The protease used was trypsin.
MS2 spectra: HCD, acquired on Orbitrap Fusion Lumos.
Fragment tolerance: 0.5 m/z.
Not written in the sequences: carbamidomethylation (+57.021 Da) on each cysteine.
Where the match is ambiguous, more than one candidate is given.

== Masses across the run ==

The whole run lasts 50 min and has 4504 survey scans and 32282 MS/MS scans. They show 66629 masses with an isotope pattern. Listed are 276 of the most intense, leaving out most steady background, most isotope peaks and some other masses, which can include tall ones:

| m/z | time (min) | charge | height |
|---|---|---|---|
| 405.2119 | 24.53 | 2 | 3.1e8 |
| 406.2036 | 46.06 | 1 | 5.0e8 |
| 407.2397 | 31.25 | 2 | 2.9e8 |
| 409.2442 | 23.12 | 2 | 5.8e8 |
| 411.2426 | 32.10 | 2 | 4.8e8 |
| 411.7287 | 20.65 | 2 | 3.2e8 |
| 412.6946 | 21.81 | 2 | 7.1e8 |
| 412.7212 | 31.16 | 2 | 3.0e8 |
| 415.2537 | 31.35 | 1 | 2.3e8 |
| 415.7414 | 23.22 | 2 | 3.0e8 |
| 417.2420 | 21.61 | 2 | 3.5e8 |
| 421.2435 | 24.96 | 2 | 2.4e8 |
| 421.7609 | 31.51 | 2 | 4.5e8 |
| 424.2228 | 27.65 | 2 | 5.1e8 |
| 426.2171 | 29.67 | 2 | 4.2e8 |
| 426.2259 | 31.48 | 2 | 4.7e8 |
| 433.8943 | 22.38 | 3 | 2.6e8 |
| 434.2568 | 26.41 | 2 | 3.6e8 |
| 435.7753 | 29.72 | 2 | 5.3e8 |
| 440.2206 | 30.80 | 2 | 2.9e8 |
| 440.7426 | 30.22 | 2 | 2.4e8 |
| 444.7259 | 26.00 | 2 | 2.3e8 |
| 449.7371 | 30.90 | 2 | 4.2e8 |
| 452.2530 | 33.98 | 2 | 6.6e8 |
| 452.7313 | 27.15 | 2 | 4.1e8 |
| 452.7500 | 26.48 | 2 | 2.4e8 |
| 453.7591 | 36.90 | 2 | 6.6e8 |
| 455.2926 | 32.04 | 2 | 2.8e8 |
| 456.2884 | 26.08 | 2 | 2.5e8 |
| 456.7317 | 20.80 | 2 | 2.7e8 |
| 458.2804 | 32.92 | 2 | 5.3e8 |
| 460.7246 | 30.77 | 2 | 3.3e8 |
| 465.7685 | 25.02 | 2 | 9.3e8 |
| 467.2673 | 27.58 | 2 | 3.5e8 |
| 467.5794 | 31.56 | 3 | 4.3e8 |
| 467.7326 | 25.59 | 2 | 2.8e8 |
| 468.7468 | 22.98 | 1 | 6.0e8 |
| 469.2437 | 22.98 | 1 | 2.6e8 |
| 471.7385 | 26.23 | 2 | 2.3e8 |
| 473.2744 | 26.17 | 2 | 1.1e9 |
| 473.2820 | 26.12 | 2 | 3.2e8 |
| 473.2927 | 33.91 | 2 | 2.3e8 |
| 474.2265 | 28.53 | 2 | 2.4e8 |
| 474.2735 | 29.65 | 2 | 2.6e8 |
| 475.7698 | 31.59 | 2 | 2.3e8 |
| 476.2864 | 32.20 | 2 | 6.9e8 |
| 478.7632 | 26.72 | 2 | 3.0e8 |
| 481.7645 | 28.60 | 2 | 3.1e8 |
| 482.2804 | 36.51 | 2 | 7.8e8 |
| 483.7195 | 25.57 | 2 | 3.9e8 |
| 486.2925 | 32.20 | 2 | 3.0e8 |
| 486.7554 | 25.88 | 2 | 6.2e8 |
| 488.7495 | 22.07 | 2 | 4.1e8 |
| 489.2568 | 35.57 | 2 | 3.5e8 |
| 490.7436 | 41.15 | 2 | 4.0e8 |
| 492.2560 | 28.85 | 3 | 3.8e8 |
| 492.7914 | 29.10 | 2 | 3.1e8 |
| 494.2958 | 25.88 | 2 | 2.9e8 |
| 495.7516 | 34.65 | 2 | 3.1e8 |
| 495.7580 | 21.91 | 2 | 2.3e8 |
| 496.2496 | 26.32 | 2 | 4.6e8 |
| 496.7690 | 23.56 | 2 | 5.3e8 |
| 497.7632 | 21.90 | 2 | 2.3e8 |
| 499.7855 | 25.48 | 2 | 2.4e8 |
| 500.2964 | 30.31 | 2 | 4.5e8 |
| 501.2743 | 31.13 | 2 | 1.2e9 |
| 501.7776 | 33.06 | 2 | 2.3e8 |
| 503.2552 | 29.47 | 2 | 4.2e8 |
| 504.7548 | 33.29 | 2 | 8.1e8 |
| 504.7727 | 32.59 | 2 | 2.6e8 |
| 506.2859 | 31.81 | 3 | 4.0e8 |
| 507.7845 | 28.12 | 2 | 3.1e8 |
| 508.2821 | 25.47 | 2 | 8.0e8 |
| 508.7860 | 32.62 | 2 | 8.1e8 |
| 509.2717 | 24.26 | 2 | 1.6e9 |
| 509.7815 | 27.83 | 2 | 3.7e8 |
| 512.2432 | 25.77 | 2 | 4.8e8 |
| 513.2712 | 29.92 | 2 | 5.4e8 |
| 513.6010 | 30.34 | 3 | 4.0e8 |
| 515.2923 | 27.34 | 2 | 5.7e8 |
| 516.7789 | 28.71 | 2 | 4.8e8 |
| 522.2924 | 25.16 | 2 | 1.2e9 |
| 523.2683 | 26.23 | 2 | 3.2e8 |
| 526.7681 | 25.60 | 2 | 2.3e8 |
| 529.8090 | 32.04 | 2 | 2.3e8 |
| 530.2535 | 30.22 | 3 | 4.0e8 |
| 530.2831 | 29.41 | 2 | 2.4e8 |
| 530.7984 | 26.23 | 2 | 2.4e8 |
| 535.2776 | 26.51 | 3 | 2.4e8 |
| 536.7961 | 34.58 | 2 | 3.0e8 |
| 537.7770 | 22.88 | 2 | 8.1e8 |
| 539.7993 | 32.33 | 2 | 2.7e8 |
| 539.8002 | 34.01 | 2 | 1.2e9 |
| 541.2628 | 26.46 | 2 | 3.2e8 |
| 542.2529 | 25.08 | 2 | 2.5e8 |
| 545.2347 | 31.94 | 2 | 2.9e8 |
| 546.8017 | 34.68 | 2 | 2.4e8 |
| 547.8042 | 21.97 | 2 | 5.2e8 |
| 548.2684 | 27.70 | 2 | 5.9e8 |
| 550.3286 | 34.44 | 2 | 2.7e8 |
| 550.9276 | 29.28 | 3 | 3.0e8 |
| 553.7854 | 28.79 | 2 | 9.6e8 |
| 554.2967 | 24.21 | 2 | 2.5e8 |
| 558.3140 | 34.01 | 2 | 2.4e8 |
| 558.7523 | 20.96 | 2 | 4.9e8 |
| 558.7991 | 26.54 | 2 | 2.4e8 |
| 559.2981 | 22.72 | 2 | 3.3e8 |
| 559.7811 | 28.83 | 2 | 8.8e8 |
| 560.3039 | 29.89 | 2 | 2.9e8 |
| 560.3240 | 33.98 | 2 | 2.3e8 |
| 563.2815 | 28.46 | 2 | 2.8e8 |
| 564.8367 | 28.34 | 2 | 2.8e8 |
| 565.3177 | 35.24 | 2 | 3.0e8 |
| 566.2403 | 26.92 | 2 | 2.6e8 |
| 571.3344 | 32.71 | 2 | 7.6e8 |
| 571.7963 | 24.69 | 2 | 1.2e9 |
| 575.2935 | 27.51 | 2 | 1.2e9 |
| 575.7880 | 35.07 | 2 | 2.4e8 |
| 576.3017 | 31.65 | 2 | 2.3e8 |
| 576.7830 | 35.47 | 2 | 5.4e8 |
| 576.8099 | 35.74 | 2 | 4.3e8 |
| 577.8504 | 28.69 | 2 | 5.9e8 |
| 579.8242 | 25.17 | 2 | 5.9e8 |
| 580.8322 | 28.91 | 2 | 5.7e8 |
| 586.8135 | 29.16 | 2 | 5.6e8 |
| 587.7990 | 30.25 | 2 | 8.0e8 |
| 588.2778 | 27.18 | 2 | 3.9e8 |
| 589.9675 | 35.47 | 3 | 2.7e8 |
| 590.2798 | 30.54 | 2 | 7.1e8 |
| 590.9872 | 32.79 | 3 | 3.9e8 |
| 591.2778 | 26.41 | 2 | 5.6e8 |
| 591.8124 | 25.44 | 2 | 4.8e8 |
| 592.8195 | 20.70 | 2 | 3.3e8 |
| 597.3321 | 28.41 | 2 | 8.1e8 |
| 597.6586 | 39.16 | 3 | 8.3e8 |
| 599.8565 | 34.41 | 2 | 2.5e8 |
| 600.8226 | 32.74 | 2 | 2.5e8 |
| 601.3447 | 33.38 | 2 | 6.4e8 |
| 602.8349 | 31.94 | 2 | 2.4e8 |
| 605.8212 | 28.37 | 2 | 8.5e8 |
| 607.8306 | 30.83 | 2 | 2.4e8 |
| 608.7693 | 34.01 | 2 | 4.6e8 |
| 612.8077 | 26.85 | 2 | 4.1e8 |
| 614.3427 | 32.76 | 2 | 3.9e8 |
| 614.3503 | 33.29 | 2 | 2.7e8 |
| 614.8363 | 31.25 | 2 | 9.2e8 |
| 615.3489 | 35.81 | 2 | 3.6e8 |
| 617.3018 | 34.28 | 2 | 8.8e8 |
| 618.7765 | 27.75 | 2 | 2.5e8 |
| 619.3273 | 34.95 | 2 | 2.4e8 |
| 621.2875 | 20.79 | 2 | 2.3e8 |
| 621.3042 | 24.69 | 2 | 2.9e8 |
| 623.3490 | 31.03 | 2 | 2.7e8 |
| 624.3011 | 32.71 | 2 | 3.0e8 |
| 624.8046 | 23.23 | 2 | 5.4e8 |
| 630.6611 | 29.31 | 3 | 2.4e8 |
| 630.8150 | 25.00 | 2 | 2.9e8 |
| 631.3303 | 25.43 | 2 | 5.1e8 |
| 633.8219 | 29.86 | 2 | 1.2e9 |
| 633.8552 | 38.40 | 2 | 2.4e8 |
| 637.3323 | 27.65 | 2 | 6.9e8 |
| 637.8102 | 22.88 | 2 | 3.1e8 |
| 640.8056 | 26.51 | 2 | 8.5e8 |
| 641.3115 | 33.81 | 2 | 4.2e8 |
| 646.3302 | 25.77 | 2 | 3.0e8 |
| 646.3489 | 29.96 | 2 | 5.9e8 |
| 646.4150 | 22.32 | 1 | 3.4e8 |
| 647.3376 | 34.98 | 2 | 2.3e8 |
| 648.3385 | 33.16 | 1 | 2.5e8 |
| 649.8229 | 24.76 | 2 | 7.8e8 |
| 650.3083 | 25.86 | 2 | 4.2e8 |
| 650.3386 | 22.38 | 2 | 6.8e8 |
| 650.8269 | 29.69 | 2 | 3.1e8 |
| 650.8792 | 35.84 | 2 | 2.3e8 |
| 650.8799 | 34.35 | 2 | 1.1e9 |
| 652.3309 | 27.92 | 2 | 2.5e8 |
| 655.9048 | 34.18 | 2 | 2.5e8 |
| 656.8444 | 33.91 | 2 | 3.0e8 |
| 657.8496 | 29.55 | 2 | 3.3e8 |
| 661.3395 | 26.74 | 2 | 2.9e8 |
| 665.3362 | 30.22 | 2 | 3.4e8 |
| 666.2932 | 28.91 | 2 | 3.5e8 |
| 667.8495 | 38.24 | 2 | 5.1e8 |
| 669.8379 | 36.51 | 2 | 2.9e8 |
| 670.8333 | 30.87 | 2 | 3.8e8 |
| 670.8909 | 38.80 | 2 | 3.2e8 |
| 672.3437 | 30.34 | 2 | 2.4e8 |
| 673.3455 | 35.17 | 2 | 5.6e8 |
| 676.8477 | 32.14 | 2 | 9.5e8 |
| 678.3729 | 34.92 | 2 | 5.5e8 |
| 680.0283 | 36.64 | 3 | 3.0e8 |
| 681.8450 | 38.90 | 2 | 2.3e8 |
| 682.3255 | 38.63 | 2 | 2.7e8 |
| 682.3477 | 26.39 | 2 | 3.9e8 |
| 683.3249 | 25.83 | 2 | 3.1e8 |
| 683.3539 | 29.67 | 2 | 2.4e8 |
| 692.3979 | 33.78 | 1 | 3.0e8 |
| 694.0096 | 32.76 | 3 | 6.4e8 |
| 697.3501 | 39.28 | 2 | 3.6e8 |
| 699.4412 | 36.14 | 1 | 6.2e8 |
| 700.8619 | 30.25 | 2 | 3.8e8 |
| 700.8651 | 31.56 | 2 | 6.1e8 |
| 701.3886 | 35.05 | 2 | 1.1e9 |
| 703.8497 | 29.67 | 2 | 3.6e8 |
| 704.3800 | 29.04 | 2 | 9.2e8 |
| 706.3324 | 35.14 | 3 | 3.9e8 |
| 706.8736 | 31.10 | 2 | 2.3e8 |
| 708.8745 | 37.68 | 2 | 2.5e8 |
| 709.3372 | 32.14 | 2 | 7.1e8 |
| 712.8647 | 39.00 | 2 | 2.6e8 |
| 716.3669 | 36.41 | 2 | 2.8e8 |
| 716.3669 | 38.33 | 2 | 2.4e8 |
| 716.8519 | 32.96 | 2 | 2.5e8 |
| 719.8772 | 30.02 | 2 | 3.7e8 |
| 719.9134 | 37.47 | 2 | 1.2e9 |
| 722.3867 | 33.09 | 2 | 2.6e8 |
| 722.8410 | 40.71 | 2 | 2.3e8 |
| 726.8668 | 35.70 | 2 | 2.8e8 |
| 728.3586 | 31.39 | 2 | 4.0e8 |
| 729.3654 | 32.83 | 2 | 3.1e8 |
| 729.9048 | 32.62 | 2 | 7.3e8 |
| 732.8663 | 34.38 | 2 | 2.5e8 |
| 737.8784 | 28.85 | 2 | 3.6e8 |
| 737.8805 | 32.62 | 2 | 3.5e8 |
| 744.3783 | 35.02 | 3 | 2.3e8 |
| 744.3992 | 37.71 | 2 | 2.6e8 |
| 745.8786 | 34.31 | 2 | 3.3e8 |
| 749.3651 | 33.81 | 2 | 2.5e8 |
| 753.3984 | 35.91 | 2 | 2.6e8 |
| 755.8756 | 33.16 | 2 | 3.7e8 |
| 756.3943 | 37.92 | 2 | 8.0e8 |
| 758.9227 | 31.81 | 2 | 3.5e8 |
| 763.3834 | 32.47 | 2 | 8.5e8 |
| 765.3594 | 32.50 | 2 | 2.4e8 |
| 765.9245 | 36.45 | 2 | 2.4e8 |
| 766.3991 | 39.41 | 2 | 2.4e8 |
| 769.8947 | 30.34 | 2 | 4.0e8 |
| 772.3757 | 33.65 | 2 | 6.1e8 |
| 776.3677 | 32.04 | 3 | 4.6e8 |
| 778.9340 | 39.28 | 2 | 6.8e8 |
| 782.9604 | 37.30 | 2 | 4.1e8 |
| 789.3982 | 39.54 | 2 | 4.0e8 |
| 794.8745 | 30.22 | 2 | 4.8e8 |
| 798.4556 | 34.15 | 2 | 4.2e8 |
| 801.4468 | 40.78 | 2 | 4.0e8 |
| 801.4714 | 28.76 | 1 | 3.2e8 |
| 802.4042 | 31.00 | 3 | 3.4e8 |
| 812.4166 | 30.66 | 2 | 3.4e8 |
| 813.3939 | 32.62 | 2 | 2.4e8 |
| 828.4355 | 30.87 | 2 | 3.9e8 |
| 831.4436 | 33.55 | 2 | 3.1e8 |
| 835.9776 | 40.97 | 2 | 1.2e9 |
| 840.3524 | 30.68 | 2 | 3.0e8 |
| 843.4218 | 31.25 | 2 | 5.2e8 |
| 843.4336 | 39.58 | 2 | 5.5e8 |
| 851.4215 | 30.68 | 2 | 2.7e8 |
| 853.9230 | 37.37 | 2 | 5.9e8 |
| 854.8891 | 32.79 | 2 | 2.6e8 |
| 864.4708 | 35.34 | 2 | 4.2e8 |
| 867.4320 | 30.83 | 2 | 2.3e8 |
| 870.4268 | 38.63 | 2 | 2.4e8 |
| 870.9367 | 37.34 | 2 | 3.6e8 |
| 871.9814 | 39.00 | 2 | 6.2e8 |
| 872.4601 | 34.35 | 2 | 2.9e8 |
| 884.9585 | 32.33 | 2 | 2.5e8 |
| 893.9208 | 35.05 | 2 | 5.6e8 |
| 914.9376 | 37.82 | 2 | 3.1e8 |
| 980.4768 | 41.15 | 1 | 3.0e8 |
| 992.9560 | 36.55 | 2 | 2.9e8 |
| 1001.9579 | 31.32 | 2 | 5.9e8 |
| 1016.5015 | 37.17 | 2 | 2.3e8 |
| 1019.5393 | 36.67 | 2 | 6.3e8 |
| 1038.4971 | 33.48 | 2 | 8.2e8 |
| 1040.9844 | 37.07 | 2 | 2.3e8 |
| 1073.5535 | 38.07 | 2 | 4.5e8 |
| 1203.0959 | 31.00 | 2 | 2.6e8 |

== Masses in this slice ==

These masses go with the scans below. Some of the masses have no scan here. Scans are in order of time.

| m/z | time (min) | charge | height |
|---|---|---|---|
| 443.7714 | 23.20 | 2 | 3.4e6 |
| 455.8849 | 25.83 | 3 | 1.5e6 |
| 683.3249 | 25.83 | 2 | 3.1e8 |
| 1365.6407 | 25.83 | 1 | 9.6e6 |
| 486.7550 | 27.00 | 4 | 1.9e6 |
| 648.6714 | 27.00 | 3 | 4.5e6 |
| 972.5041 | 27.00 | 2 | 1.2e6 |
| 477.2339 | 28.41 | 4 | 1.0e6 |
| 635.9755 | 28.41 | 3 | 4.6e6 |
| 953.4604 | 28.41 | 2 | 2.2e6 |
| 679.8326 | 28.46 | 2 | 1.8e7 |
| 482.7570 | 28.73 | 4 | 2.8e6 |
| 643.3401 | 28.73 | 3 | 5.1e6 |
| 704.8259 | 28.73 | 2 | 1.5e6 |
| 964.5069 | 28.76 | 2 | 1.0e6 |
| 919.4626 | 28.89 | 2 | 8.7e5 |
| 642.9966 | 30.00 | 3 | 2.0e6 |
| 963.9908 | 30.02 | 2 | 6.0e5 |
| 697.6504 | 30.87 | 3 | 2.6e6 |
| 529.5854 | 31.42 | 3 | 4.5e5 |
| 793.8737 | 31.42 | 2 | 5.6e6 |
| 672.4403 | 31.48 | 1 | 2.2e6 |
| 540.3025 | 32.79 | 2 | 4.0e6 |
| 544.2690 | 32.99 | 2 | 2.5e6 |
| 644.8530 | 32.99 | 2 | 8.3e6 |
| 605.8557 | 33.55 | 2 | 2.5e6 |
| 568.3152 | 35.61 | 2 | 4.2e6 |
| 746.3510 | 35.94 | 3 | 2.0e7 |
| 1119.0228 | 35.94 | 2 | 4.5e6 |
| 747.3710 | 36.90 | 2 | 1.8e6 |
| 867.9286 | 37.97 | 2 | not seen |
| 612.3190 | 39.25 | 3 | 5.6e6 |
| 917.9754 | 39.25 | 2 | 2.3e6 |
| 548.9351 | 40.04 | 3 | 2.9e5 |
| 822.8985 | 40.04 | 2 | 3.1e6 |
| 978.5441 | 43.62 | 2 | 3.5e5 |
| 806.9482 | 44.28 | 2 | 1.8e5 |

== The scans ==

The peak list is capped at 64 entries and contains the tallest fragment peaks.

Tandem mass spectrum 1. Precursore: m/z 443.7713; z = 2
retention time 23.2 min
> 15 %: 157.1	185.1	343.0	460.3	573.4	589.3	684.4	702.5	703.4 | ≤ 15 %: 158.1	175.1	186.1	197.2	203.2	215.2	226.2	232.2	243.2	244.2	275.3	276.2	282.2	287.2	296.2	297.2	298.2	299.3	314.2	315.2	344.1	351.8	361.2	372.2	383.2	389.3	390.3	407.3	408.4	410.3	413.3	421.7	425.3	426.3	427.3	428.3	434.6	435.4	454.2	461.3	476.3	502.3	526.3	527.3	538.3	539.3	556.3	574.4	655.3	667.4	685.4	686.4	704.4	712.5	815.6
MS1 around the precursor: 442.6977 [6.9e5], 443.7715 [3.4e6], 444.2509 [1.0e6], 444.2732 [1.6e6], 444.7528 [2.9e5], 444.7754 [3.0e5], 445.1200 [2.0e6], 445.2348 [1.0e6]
Ion assignments: y2 +KK at 275.3; y3 +N at 389.3; y4 +A at 460.3; y5 +L at 573.4; y6 +E at 702.5; y7 +I at 815.6; y7++ at 408.4; b2 +AI at 185.1; b3 +E at 314.2; b4 +L at 427.3; y3-NH3 at 372.2; y5-NH3 at 556.3; y6-H2O at 684.4; y6-H2O++ at 343.0; b3-H2O at 296.2; a2 at 157.1; a7 at 712.5; y4 isotope at 461.3; y5 isotope at 574.4; y6 isotope at 703.4
Leading candidate: AIELANKK
Certainty: fairly confident

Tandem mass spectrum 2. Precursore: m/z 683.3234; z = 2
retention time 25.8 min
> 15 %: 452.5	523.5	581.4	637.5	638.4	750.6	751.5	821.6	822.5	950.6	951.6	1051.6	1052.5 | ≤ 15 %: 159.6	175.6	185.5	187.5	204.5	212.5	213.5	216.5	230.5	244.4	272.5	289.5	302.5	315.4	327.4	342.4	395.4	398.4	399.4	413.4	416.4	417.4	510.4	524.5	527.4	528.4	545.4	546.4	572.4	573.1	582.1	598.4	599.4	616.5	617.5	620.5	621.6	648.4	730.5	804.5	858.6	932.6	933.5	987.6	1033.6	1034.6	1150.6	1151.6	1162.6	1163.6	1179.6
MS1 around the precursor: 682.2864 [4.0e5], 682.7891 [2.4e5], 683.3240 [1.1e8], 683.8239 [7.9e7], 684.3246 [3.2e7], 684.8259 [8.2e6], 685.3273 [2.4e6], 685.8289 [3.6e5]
Ion assignments: y2 +NR at 289.5; y3 +Y at 452.5; y4 +A at 523.5; y5 +N at 637.5; y6 +I at 750.6; y7 +A at 821.6; y8 +E at 950.6; y9 +T at 1051.6; b3 +ADQ at 315.4; b4 +T at 416.4; b5 +E at 545.4; b6 +A at 616.5; y5-NH3 at 620.5; y7-NH3 at 804.5; y8-H2O at 932.6; y8-NH3 at 933.5; y9-NH3 at 1034.6; y10-H2O++ at 581.4; b4-H2O at 398.4; b5-H2O at 527.4; b6-H2O at 598.4; y4 isotope at 524.5; y5 isotope at 638.4; y6 isotope at 751.5; y7 isotope at 822.5; y8 isotope at 951.6; y9 isotope at 1052.5
Leading candidate: ADQTEAINAYNR
Certainty: confident

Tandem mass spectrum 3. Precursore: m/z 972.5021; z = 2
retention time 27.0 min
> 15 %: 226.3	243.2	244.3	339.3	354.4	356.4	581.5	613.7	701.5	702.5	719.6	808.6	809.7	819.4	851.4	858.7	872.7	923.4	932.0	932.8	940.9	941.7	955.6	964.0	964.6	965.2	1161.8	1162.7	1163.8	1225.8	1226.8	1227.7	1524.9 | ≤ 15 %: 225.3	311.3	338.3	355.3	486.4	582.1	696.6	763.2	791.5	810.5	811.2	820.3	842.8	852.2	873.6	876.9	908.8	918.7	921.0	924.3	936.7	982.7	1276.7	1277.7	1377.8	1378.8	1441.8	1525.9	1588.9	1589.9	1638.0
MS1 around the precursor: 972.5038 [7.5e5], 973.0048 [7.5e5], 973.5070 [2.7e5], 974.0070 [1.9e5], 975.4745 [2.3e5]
Ion assignments: y2 +PK at 244.3; y7 at 872.7; y10 +PQK at 1225.8; y10++ at 613.7; y12 +TD at 1441.8; y13 +F at 1588.9; y15++ +NI at 908.8; b2 +QN at 243.2; b3 +I at 356.4; b6 +FTD at 719.6; y8-H2O at 982.7; b2-H2O at 225.3; b3-H2O at 338.3; b3-NH3 at 339.3; b4-NH3 at 486.4; b6-H2O at 701.5; y2-H2O or b2-NH3 at 226.3; y7 isotope at 873.6; y10 isotope at 1226.8; y13 isotope at 1589.9
Leading candidate: QNIFTDPQKPM(ox)RVEPK
Certainty: fairly confident

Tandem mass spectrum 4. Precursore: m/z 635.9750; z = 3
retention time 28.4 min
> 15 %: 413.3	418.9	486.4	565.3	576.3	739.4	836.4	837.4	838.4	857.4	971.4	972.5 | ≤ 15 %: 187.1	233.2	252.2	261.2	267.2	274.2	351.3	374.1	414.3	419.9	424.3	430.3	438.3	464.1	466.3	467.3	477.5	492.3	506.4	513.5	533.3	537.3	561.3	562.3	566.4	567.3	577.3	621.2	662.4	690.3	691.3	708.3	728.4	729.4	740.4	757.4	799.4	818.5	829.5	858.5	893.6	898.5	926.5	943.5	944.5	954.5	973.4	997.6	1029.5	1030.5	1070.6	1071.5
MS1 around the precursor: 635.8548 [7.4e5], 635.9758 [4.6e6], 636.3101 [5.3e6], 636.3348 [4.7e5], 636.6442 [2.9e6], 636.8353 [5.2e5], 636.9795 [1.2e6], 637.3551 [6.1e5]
Ion assignments: y3 +HEK at 413.3; y4 +Y at 576.3; y5 +Y at 739.4; y6 +P at 836.4; y6++ at 418.9; b4 at 466.3; b5 +V at 565.3; b6 +Y at 728.4; b7 +E at 857.4; b8 +N at 971.4; b8++ at 486.4; b9 +V at 1070.6; y6-H2O at 818.5; y10-H2O++ at 662.4; b8-NH3 at 954.5; a2 at 187.1; a4 at 438.3; y3 isotope at 414.3; b4 isotope at 467.3; b5 isotope at 566.4; y4 isotope at 577.3; b6 isotope at 729.4; y5 isotope at 740.4; y6 isotope at 837.4; b7 isotope at 858.5; b8 isotope at 972.5; b9 isotope at 1071.5
Leading candidate: TLNHVYENVPYYHEK
Certainty: confident

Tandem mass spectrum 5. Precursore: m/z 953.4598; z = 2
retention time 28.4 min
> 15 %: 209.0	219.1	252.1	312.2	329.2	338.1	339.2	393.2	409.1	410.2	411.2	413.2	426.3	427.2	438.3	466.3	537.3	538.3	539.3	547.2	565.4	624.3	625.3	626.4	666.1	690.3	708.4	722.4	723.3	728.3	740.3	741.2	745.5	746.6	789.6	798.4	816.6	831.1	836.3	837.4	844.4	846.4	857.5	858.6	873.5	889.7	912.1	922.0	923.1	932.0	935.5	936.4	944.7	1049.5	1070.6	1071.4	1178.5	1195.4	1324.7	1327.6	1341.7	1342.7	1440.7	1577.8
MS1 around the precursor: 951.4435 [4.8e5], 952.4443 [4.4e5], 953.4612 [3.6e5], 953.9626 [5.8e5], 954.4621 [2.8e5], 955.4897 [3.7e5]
Same neutral mass as scan 4, at another charge and at about the same time. Shared peaks include that scan's b4, b5, b6, b7, b9, y3 and y6.
Ion assignments: y3 +HEK at 413.2; y6 +PYY at 836.3; y7 +V at 935.5; y8 +N at 1049.5; y9 +E at 1178.5; y10 +Y at 1341.7; y11 +V at 1440.7; y12 +H at 1577.8; y12++ at 789.6; y13++ +N at 846.4; b3 +TLN at 329.2; b4 +H at 466.3; b5 +V at 565.4; b6 +Y at 728.3; b7 +E at 857.5; b9 +NV at 1070.6; b11++ +PY at 666.1; y5-NH3 at 722.4; y10-NH3 at 1324.7; b3-NH3 at 312.2; b5-H2O at 547.2; a4 at 438.3; a5 at 537.3; prec-H2O++ at 944.7; y6 isotope at 837.4; b7 isotope at 858.6; b9 isotope at 1071.4; y10 isotope at 1342.7
Leading candidate: TLNHVYENVPYYHEK
Certainty: confident

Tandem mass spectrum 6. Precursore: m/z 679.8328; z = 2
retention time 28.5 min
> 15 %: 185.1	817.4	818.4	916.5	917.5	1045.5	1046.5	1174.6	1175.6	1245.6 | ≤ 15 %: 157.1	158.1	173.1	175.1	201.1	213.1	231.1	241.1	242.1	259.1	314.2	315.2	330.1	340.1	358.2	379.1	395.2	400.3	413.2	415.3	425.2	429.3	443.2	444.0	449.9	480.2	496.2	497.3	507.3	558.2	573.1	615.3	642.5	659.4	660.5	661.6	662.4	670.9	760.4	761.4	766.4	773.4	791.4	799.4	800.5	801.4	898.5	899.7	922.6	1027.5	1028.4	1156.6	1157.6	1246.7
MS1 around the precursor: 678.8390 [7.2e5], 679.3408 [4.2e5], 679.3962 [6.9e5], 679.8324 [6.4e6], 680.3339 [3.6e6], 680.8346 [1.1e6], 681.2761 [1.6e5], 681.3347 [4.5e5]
Ion assignments: y1 +R at 175.1; y3 +GY at 395.2; y4 +Y at 558.2; y5 +T at 659.4; y6 +T at 760.4; y7 +G at 817.4; y8 +V at 916.5; y9 +E at 1045.5; y10 +E at 1174.6; y11 +A at 1245.6; b2 +LA at 185.1; b3 +E at 314.2; b4 +E at 443.2; b8 at 801.4; y7-H2O at 799.4; y8-H2O at 898.5; y9-H2O at 1027.5; b4-H2O at 425.2; a4 at 415.3; a8 at 773.4; a2 or y1-H2O at 157.1; prec-H2O++ at 670.9; y5 isotope at 660.5; y6 isotope at 761.4; y7 isotope at 818.4; y8-H2O isotope at 899.7; y8 isotope at 917.5; y9 isotope at 1046.5; y10 isotope at 1175.6; y11 isotope at 1246.7
Leading candidate: LAEEVGTTYGYR
Certainty: confident

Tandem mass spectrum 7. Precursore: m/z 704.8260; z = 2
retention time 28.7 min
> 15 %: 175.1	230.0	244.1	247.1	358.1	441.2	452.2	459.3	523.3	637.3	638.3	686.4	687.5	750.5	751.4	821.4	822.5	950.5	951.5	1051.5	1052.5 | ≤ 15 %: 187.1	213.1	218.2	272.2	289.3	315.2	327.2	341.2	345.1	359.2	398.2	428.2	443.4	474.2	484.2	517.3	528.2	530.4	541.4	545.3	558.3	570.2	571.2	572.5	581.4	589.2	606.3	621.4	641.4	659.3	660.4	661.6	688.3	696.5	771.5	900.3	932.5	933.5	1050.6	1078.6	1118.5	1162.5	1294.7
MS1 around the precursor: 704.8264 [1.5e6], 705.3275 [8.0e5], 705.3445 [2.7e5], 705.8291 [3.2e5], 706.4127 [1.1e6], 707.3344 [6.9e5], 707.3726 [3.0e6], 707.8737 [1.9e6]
Compared with scan 2, the neutral mass is about 43.01 Da heavier. Recurring here: scan 2's y2, y3, y4, y5, y6, y7, y8 and y9. Shifted by that mass: scan 2's b3 to 358.1, b4 to 459.3, b6 to 659.3.
Ion assignments: y1 +R at 175.1; y2 +N at 289.3; y3 +Y at 452.2; y4 +A at 523.3; y5 +N at 637.3; y6 +I at 750.5; y7 +A at 821.4; y8 +E at 950.5; y9 +T at 1051.5; y11 +DQ at 1294.7; b2 +(carb)-AD at 230.0; b3 +Q at 358.1; b4 +T at 459.3; b6 +EA at 659.3; y2-NH3 at 272.2; y8-H2O at 932.5; b3-NH3 at 341.2; b4-H2O at 441.2; b5-H2O at 570.2; prec-NH3++ at 696.5; y5 isotope at 638.3; y6 isotope at 751.4; y7 isotope at 822.5; y8 isotope at 951.5; y9 isotope at 1052.5
Leading candidate: (carb)-ADQTEAINAYNR
Certainty: fairly confident

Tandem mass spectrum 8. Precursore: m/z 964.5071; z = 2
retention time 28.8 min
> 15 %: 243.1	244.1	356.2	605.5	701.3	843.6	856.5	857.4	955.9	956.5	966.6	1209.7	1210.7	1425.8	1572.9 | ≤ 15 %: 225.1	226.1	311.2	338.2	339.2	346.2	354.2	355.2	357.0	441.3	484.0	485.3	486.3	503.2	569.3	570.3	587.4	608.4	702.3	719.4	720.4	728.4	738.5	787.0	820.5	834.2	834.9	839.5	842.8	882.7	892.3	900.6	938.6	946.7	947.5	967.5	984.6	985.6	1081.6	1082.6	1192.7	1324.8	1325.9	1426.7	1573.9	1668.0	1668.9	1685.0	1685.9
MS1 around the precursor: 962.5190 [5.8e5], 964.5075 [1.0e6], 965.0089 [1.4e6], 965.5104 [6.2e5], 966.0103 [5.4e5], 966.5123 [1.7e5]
Relative to scan 3, the neutral mass is about 15.99 Da lighter. Shared peaks include scan 3's b2, b3 and b6. Shifted by that mass, divided by the ion's charge: scan 3's y7 to 856.5, y10 to 1209.7, y10++ to 605.5, y12 to 1425.8, y13 to 1572.9.
Ion assignments: y7 at 856.5; y8 +K at 984.6; y10 +PQ at 1209.7; y10++ at 605.5; y11 +D at 1324.8; y12 +T at 1425.8; y13 +F at 1572.9; y13++ at 787.0; y14 +I at 1685.9; y14++ at 843.6; y15++ +N at 900.6; b2 +QN at 243.1; b3 +I at 356.2; b4 +F at 503.2; b6 +TD at 719.4; b14 at 1685.0; y7-NH3 at 839.5; y8-H2O at 966.6; y8-H2O++ at 484.0; y10-NH3 at 1192.7; y14-H2O at 1668.0; b2-H2O at 225.1; b2-NH3 at 226.1; b3-H2O at 338.2; b3-NH3 at 339.2; b4-H2O at 485.3; b4-NH3 at 486.3; b5-NH3 at 587.4; b6-H2O at 701.3; prec-H2O++ at 955.9; y7 isotope at 857.4; y8-H2O isotope at 967.5; y8 isotope at 985.6; y10 isotope at 1210.7; y11 isotope at 1325.9; y12 isotope at 1426.7; y13 isotope at 1573.9
Leading candidate: QNIFTDPQKPMRVEPK
Certainty: confident

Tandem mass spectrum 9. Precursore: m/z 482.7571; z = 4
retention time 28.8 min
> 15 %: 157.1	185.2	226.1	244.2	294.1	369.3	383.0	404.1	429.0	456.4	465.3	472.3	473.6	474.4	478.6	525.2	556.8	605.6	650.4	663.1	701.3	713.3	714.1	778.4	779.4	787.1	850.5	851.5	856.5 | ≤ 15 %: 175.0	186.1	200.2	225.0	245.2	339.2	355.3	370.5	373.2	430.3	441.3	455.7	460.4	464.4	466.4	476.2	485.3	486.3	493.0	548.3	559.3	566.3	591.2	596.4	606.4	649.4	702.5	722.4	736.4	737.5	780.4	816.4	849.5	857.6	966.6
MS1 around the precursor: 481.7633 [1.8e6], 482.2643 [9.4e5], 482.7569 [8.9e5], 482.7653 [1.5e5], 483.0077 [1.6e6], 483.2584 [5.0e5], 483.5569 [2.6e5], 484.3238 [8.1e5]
The same neutral mass as scan 8, at another charge and at about the same time. Shared peaks include that scan's y7, y10++ and y13++.
Ion assignments: y2 +PK at 244.2; y3 +E at 373.2; y4 +V at 472.3; y7 +PMR at 856.5; y8++ +K at 493.0; y10++ +PQ at 605.6; y10+++ at 404.1; y11++ +D at 663.1; y12++ +T at 713.3; y13++ +F at 787.1; b7 at 816.4; b2-H2O at 225.0; b3-NH3 at 339.2; b4-H2O at 485.3; b6-H2O at 701.3; y2-H2O or b2-NH3 at 226.1; prec-H2O++++ at 478.6; y7 isotope at 857.6
Leading candidate: QNIFTDPQKPMRVEPK
Certainty: confident

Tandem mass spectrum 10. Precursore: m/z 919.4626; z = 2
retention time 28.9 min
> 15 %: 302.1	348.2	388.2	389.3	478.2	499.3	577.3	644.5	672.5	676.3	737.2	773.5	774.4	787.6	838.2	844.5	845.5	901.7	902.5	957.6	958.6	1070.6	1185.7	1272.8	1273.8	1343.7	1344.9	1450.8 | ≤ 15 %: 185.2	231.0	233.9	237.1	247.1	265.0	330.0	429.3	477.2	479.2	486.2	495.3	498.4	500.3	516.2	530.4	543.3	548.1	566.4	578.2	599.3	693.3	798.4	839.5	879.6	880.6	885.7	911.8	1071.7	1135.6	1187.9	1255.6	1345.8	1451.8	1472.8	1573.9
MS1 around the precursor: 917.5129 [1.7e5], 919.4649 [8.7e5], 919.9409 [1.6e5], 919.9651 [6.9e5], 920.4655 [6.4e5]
Ion assignments: y4 at 388.2; y5 +Q at 516.2; y7 +EK at 773.5; y8 +A at 844.5; y9 +L at 957.6; y10 +L at 1070.6; y11 +D at 1185.7; y12 +S at 1272.8; y13 +A at 1343.7; y13++ at 672.5; y14 +E at 1472.8; y15 +T at 1573.9; y15++ at 787.6; b2 +YT at 265.0; b4 +TE at 495.3; b5 +A at 566.4; b13 at 1450.8; y5-H2O at 498.4; y5-NH3 at 499.3; y12-NH3 at 1255.6; b2-H2O at 247.1; b3-H2O at 348.2; b4-H2O at 477.2; a2 at 237.1; y4 isotope at 389.3; y8 isotope at 845.5; y9 isotope at 958.6; y10 isotope at 1071.7; y13 isotope at 1344.9; b13 isotope at 1451.8
Leading candidate: YTTEASDLLAEKQPGSK
Certainty: confident

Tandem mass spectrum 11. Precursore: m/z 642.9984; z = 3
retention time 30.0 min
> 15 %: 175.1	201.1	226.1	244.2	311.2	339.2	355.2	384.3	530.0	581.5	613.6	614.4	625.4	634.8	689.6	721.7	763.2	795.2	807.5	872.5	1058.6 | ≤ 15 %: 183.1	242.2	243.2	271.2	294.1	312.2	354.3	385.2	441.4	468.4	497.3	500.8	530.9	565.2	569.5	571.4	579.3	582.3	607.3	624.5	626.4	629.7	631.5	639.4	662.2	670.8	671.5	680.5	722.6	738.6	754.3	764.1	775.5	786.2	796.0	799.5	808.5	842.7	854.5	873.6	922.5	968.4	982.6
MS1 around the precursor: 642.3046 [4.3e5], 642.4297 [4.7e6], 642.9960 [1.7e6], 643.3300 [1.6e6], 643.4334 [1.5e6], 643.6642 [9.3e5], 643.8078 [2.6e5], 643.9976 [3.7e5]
Against scan 3, the neutral mass is about 17.02 Da lighter. Recurring here: scan 3's y2, y7 and y10++. Moved by the same mass: that scan's b2 to 226.1, b3 to 339.2.
Ion assignments: y2 +PK at 244.2; y6 at 775.5; y7 +P at 872.5; y8++ +K at 500.8; y9++ +Q at 565.2; y10++ +P at 613.6; y11++ +D at 670.8; y12++ +T at 721.7; y13++ +F at 795.2; b2 +(pyro)-QN at 226.1; b3 +I at 339.2; b7 at 799.5; y3-H2O at 355.2; y7-H2O at 854.5; b4-H2O at 468.4; a3 at 311.2; b14++ or y14-H2O++ at 842.7; y7 isotope at 873.6
Leading candidate: (pyro)-QNIFTDPQKPM(ox)RVEPK
Certainty: confident

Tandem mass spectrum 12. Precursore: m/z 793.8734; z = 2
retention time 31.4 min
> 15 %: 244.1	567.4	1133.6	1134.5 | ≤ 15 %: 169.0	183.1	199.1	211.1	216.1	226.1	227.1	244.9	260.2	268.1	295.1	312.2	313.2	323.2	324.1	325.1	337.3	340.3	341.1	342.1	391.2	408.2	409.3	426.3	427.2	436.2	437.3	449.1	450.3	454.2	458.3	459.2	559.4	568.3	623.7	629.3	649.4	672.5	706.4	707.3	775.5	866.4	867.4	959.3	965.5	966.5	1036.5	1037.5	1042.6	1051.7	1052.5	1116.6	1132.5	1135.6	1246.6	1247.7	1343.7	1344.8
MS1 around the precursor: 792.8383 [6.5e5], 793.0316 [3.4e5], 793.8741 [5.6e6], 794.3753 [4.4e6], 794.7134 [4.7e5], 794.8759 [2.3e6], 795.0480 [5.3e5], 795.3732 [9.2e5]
Ion assignments: y5 at 649.4; y6 +G at 706.4; y7 +C at 866.4; y8 +V at 965.5; y9 +A at 1036.5; y10 +P at 1133.6; y10++ at 567.4; y11 +L at 1246.6; y12 +P at 1343.7; y12++ at 672.5; b2 +EN at 244.1; b3 +P at 341.1; b4 +L at 454.2; y10-NH3 at 1116.6; b2-H2O at 226.1; b3-H2O at 323.2; b4-NH3 at 437.3; a4 at 426.3; y6 isotope at 707.3; y7 isotope at 867.4; y8 isotope at 966.5; y9 isotope at 1037.5; y10 isotope at 1134.5; y11 isotope at 1247.7; y12 isotope at 1344.8
Leading candidate: ENPLPAVCGSICNR
Certainty: confident

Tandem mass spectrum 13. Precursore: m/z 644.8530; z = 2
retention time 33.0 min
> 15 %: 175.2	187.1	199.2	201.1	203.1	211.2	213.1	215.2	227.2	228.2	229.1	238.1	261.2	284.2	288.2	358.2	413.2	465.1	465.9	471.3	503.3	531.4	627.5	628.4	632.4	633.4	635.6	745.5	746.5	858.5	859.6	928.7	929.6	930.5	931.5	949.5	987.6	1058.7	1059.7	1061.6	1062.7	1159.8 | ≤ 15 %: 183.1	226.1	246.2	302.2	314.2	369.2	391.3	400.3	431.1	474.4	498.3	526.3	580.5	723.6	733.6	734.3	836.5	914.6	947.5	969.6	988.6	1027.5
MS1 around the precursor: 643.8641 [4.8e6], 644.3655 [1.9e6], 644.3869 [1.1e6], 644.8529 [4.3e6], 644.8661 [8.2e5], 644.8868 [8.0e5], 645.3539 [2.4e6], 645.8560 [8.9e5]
Ion assignments: y2 +VK at 246.2; y5 +GSI at 503.3; y6 +E at 632.4; y7 +I at 745.5; y8 +L at 858.5; y9 +E at 987.6; y10 +A at 1058.7; y11 +T at 1159.8; y11++ at 580.5; b3 +ETA at 302.2; b4 +E at 431.1; b9 at 930.5; y2-NH3 at 229.1; y9-H2O at 969.6; b2-H2O at 213.1; b3-H2O at 284.2; b4-H2O at 413.2; b5-H2O at 526.3; a2 at 203.1; y6 isotope at 633.4; y7 isotope at 746.5; y8 isotope at 859.6; b9 isotope at 931.5; y9 isotope at 988.6; y10 isotope at 1059.7
Leading candidate: ETAELIEGSIVK
Certainty: confident

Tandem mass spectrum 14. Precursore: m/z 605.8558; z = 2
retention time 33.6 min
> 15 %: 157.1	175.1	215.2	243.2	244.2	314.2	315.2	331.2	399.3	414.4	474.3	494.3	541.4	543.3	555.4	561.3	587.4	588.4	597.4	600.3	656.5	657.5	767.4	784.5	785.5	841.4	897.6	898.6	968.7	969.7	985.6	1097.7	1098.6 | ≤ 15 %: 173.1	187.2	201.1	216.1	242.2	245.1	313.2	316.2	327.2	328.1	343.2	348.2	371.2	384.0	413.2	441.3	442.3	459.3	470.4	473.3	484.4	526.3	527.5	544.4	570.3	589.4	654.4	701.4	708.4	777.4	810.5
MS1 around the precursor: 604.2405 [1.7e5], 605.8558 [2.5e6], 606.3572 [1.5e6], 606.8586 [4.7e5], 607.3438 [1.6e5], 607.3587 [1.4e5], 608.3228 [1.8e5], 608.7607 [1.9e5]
Ion assignments: y4 at 414.4; y5 +E at 543.3; y6 +I at 656.5; y7 +Q at 784.5; y8 +I at 897.6; y9 +A at 968.7; y10 +E at 1097.7; b2 +LE at 243.2; b3 +A at 314.2; b5 +IQ at 555.4; y5-NH3 at 526.3; y7-NH3 at 767.4; a2 at 215.2; a4 at 399.3; y6 isotope at 657.5; y7 isotope at 785.5; y8 isotope at 898.6; y9 isotope at 969.7; y10 isotope at 1098.6
Leading candidate: LEAIQIEVAPK
Certainty: confident

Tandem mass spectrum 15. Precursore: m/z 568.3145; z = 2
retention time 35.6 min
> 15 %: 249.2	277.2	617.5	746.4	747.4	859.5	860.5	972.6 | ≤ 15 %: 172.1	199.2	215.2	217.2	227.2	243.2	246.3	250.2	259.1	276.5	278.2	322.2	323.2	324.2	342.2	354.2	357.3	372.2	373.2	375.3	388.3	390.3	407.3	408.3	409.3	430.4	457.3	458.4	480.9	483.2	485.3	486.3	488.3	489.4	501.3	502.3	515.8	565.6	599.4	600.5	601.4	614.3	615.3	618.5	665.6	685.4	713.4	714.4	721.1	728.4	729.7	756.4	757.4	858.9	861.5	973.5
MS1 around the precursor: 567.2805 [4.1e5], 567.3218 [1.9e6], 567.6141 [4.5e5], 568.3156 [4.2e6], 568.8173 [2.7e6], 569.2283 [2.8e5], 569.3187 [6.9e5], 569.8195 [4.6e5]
Ion assignments: y2 +VK at 246.3; y3 +E at 375.3; y4 +I at 488.3; y5 +E at 617.5; y6 +E at 746.4; y7 +L at 859.5; y8 +L at 972.6; b2 +YL at 277.2; b3 +L at 390.3; y3-H2O at 357.3; y5-H2O at 599.4; y6-H2O at 728.4; b2-H2O at 259.1; b3-H2O at 372.2; b4-H2O at 501.3; a2 at 249.2; b3-H2O isotope at 373.2; y4 isotope at 489.4; b4-H2O isotope at 502.3; y5 isotope at 618.5; y6 isotope at 747.4; y7 isotope at 860.5; y8 isotope at 973.5
Leading candidate: YLLEEIEVK
Certainty: fairly confident

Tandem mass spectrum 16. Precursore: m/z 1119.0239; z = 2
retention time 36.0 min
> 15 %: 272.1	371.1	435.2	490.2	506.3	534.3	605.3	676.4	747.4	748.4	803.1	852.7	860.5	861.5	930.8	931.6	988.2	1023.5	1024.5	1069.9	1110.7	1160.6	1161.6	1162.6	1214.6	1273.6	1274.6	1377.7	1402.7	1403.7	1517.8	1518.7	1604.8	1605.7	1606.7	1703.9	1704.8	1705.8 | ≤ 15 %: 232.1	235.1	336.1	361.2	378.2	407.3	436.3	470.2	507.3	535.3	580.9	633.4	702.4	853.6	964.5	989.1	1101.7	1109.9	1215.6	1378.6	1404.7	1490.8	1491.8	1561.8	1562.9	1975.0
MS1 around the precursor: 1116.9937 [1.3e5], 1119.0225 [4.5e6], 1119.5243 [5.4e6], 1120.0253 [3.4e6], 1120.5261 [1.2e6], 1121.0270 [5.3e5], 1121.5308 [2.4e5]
Ion assignments: y2 +GR at 232.1; y3 +E at 361.2; y4 +E at 490.2; y5 +D at 605.3; y6 +A at 676.4; y7 +A at 747.4; y8 +L at 860.5; y9 +Y at 1023.5; y10 +H at 1160.6; y10++ at 580.9; y11 +I at 1273.6; y12 +E at 1402.7; y13 +D at 1517.8; y14 +S at 1604.8; y14++ at 803.1; y15 +V at 1703.9; y15++ at 852.7; y17++ +GV at 930.8; y18 +D at 1975.0; y18++ at 988.2; b3 +VYD at 378.2; b4 +G at 435.2; b5 +V at 534.3; b6 +V at 633.4; b9 +SDE at 964.5; b11 +IH at 1214.6; b12 +Y at 1377.7; b13 +L at 1490.8; b14 +A at 1561.8; b7-H2O at 702.4; a2 at 235.1; a4 at 407.3; a5 at 506.3; prec-H2O++ at 1109.9; b4 isotope at 436.3; b5 isotope at 535.3; y7 isotope at 748.4; y8 isotope at 861.5; y9 isotope at 1024.5; y10 isotope at 1161.6; b11 isotope at 1215.6; y11 isotope at 1274.6; b12 isotope at 1378.6; y12 isotope at 1403.7; b13 isotope at 1491.8; y13 isotope at 1518.7; b14 isotope at 1562.9; y14 isotope at 1605.7; y15 isotope at 1704.8
Leading candidate: VYDGVVSDEIHYLAADEEGR
Certainty: confident

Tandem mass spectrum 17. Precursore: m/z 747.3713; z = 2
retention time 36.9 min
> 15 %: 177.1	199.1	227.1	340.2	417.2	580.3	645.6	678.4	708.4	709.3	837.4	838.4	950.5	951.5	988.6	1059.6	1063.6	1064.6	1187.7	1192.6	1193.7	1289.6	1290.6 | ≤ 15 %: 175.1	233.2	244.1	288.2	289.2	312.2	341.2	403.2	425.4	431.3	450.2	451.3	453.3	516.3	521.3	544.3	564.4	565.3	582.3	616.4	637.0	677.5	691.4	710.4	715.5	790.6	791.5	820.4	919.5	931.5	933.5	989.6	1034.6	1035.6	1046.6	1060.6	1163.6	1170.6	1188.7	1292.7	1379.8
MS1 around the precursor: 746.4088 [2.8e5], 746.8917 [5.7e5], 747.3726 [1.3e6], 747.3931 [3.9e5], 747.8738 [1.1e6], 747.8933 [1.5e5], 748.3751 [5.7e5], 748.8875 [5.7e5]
Ion assignments: y1 +R at 175.1; y2 +N at 289.2; y3 +Q at 417.2; y4 +Y at 580.3; y5 +Q at 708.4; y6 +E at 837.4; y7 +L at 950.5; y8 +I at 1063.6; y9 +E at 1192.6; y10 +P at 1289.6; y10++ at 645.6; b4 at 431.3; b5 +I at 544.3; y5-NH3 at 691.4; y6-NH3 at 820.4; y7-NH3 at 933.5; y8-NH3 at 1046.6; b9-H2O at 1059.6; b10-H2O at 1187.7; a2 at 177.1; a4 at 403.2; a5 at 516.3; y5 isotope at 709.3; y6 isotope at 838.4; y7 isotope at 951.5; b9-H2O isotope at 1060.6; y8 isotope at 1064.6; b10-H2O isotope at 1188.7; y9 isotope at 1193.7; y10 isotope at 1290.6
Leading candidate: GFPEILEQYQNR
Certainty: confident

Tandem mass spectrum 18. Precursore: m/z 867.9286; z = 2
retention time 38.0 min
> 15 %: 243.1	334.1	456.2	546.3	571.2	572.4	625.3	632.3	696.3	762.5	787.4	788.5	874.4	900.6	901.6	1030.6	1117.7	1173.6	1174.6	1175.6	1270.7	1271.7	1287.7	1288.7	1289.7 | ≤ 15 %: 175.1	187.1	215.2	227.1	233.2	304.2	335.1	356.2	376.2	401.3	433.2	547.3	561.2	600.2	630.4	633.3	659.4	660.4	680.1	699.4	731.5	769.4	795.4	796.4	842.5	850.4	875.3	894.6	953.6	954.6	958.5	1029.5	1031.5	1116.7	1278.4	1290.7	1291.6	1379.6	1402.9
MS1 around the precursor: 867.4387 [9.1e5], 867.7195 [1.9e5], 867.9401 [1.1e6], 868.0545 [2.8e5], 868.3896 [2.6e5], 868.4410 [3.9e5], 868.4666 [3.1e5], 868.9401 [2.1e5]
Ion assignments: y1 +R at 175.1; y2 +E at 304.2; y3 +E at 433.2; y4 +L at 546.3; y5 +I at 659.4; y6 +Q at 787.4; y7 +I at 900.6; y8 +E at 1029.5; y9 +S at 1116.7; y10 +G at 1173.6; y11 +N(deam) at 1288.7; b2 +AD at 187.1; b3 +F at 334.1; y6-H2O at 769.4; y11-H2O at 1270.7; y11-NH3 at 1271.7; y11 isotope at 1289.7
Leading candidate: ADFIN(deam)GSEIQILEER
Certainty: leaning
Lower-ranked matches: ADFINGSEIQ(deam)ILEER, doubtful

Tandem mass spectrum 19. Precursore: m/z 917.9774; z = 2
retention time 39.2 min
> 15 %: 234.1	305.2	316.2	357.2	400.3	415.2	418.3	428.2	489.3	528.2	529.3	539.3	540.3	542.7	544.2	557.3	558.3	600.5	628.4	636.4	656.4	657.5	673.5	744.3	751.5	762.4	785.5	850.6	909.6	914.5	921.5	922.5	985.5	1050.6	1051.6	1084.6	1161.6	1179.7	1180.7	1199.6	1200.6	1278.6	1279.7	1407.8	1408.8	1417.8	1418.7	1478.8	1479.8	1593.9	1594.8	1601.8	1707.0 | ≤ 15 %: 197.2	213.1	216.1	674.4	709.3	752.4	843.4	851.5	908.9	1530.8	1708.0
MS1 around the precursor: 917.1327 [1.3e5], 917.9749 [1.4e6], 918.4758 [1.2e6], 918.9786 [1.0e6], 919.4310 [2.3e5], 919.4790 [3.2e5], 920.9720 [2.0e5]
Ion assignments: y2 +SK at 234.1; y3 +A at 305.2; y4 +L at 418.3; y5 +A at 489.3; y6 +F at 636.4; y7 +D at 751.5; y8 +V at 850.6; y9 +A at 921.5; y10 +E at 1050.6; y11 +E at 1179.7; y12 +V at 1278.6; y13 +E at 1407.8; y14 +A at 1478.8; y15 +D at 1593.9; y16 +I at 1707.0; b3 +KID at 357.2; b4 +A at 428.2; b5 +E at 557.3; b6 +V at 656.4; b7 +E at 785.5; b8 +E at 914.5; b9 +A at 985.5; b10 +V at 1084.6; b11 +D at 1199.6; b11++ at 600.5; b13 +FA at 1417.8; b13++ at 709.3; b14 +L at 1530.8; b15 +A at 1601.8; y2-H2O at 216.1; y11-H2O at 1161.6; b5-H2O at 539.3; b5-NH3 at 540.3; a5 at 529.3; a6 at 628.4; a4 or y4-H2O at 400.3; prec-H2O++ at 908.9; b5 isotope at 558.3; b6 isotope at 657.5; y7 isotope at 752.4; y8 isotope at 851.5; y9 isotope at 922.5; y10 isotope at 1051.6; y11 isotope at 1180.7; b11 isotope at 1200.6; y12 isotope at 1279.7; y13 isotope at 1408.8; b13 isotope at 1418.7; y14 isotope at 1479.8; y15 isotope at 1594.8; y16 isotope at 1708.0
Leading candidate: KIDAEVEEAVDFALASK
Certainty: confident

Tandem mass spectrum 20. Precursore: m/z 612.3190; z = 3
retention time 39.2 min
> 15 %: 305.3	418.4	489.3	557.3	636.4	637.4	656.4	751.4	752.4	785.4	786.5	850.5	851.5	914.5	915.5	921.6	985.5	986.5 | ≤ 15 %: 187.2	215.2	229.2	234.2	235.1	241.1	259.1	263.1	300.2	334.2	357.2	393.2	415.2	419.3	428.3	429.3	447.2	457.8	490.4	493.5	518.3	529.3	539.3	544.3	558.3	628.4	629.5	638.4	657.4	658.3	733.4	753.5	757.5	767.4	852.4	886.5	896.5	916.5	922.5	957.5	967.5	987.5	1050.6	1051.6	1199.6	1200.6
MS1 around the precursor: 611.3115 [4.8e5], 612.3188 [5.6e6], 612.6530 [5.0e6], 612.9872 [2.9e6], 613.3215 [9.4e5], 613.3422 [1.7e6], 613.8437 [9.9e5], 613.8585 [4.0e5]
The same neutral mass as scan 19, in a different charge state and at about the same time. Recurring here: that scan's y3, y4, y5, y6, y7, y8, y9 and y10.
Ion assignments: y2 +SK at 234.2; y3 +A at 305.3; y4 +L at 418.4; y5 +A at 489.3; y6 +F at 636.4; y7 +D at 751.4; y8 +V at 850.5; y9 +A at 921.6; y10 +E at 1050.6; b3 +KID at 357.2; b4 +A at 428.3; b5 +E at 557.3; b6 +V at 656.4; b7 +E at 785.4; b7++ at 393.2; b8 +E at 914.5; b8++ at 457.8; b9 +A at 985.5; b9++ at 493.5; b11 +VD at 1199.6; y7-H2O at 733.4; b5-H2O at 539.3; b7-H2O at 767.4; b8-H2O at 896.5; b9-H2O at 967.5; a5 at 529.3; a6 at 628.4; y5 isotope at 490.4; b5 isotope at 558.3; y6 isotope at 637.4; b6 isotope at 657.4; y7 isotope at 752.4; b7 isotope at 786.5; y8 isotope at 851.5; b8 isotope at 915.5; y9 isotope at 922.5; b9 isotope at 986.5; y10 isotope at 1051.6; b11 isotope at 1200.6
Leading candidate: KIDAEVEEAVDFALASK
Certainty: confident

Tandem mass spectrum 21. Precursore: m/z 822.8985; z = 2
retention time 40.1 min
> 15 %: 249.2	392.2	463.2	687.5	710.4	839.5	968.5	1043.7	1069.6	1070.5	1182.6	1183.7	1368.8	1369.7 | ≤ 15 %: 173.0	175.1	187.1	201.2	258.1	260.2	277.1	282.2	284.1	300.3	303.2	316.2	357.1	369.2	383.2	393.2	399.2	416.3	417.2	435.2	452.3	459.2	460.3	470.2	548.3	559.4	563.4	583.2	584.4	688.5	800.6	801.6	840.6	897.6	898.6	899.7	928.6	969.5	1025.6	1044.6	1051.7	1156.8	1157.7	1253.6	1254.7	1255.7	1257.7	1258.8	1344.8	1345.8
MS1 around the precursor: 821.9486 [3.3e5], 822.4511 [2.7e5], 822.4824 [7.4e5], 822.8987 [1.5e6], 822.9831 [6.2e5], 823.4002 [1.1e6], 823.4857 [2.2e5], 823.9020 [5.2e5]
Ion assignments: y1 +R at 175.1; y2 +Q at 303.2; y3 +L at 416.3; y4 +F at 563.4; y5 +F at 710.4; y6 +E at 839.5; y7 +E at 968.5; y8 +T at 1069.6; y9 +I at 1182.6; y10 +A at 1253.6; y11 +D at 1368.8; b2 +FE at 277.1; b3 +D at 392.2; b4 +A at 463.2; y3-NH3 at 399.2; y8-H2O at 1051.7; a2 at 249.2; a4 at 435.2; a5 at 548.3; b3 isotope at 393.2; y6 isotope at 840.6; y7 isotope at 969.5; y8 isotope at 1070.5; y9 isotope at 1183.7; y10 isotope at 1254.7; y11 isotope at 1369.7
Leading candidate: FEDAITEEFFLQR
Certainty: confident

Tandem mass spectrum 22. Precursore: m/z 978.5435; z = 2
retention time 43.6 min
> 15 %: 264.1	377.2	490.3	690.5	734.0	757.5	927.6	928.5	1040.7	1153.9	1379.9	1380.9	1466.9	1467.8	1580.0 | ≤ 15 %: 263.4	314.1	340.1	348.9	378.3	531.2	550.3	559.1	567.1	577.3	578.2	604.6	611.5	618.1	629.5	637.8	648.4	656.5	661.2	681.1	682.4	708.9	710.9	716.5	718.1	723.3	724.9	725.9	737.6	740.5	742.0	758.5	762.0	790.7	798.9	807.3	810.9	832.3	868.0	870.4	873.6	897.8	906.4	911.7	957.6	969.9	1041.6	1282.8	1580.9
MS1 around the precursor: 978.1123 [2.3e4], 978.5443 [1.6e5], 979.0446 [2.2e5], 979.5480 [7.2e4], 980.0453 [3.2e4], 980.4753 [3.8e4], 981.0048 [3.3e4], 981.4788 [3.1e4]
Ion assignments: y6 at 757.5; y7 +L at 870.4; y8 +G at 927.6; y9 +L at 1040.7; y10 +I at 1153.9; y11 +E at 1282.8; y12 +P at 1379.9; y12++ at 690.5; y13 +S at 1466.9; y13++ at 734.0; y14 +I at 1580.0; y14++ at 790.7; b2 +(carb)-GY at 264.1; b3 +L at 377.2; b4 +I at 490.3; b5 +S at 577.3; y6-NH3 at 740.5; y13-H2O++ at 724.9; b6-H2O at 656.5; b3 isotope at 378.3; y6 isotope at 758.5; y8 isotope at 928.5; y9 isotope at 1041.6; y12 isotope at 1380.9; y13 isotope at 1467.8; y14 isotope at 1580.9
Leading candidate: (carb)-GYLISPEILGLPEKLDR
Certainty: fairly confident

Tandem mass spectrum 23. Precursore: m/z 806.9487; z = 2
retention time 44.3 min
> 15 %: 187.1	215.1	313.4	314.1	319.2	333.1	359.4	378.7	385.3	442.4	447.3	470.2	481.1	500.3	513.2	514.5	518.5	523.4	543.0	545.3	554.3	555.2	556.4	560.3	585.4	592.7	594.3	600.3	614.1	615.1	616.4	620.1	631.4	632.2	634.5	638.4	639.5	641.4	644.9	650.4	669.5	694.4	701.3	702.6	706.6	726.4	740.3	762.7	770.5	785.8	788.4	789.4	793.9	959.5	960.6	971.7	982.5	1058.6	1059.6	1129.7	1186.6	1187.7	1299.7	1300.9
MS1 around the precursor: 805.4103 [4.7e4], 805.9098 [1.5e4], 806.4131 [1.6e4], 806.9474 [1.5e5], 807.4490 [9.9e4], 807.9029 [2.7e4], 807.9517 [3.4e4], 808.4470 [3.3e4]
Ion assignments: y3 +ATK at 319.2; y4 +Q at 447.3; y5 +A at 518.5; y6 +L at 631.4; y9 +EQA at 959.5; y10 +V at 1058.6; y11 +A at 1129.7; y12 +G at 1186.6; y13 +L at 1299.7; y13++ at 650.4; b2 +DV at 215.1; b3 +V at 314.1; b10 at 982.5; y5-H2O at 500.3; a2 at 187.1; y9 isotope at 960.6; y10 isotope at 1059.6; y12 isotope at 1187.7; y13 isotope at 1300.9
Leading candidate: DVVLGAVEQALAQATK
Certainty: confident

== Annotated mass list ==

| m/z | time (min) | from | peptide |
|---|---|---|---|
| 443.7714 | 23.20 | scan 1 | AIELANKK |
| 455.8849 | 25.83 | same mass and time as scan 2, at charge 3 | ADQTEAINAYNR |
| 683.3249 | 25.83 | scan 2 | ADQTEAINAYNR |
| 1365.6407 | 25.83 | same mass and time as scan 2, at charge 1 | ADQTEAINAYNR |
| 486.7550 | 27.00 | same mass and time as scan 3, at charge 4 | QNIFTDPQKPM(ox)RVEPK |
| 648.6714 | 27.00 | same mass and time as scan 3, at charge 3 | QNIFTDPQKPM(ox)RVEPK |
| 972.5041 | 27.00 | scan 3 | QNIFTDPQKPM(ox)RVEPK |
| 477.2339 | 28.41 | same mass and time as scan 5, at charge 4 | TLNHVYENVPYYHEK |
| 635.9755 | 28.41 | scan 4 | TLNHVYENVPYYHEK |
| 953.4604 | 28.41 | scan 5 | TLNHVYENVPYYHEK |
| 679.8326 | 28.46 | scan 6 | LAEEVGTTYGYR |
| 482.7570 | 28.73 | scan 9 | QNIFTDPQKPMRVEPK |
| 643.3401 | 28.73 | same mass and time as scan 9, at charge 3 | QNIFTDPQKPMRVEPK |
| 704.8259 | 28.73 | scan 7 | (carb)-ADQTEAINAYNR |
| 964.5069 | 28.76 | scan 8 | QNIFTDPQKPMRVEPK |
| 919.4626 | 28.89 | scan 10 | YTTEASDLLAEKQPGSK |
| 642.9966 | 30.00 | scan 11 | (pyro)-QNIFTDPQKPM(ox)RVEPK |
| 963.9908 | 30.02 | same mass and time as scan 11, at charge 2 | (pyro)-QNIFTDPQKPM(ox)RVEPK |
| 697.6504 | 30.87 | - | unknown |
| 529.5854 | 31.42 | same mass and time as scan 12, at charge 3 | ENPLPAVCGSICNR |
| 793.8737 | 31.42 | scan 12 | ENPLPAVCGSICNR |
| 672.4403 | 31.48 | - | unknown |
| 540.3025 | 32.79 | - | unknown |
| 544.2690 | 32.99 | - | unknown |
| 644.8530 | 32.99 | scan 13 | ETAELIEGSIVK |
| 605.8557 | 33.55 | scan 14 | LEAIQIEVAPK |
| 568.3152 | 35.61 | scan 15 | YLLEEIEVK |
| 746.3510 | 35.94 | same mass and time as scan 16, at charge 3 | VYDGVVSDEIHYLAADEEGR |
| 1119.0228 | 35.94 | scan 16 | VYDGVVSDEIHYLAADEEGR |
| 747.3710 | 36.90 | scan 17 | GFPEILEQYQNR |
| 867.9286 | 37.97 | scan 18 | ADFIN(deam)GSEIQILEER (site uncertain) |
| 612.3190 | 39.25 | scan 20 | KIDAEVEEAVDFALASK |
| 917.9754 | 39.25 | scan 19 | KIDAEVEEAVDFALASK |
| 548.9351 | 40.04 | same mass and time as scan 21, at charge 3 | FEDAITEEFFLQR |
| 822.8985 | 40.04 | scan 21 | FEDAITEEFFLQR |
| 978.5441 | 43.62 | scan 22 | (carb)-GYLISPEILGLPEKLDR |
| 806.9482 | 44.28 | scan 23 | DVVLGAVEQALAQATK |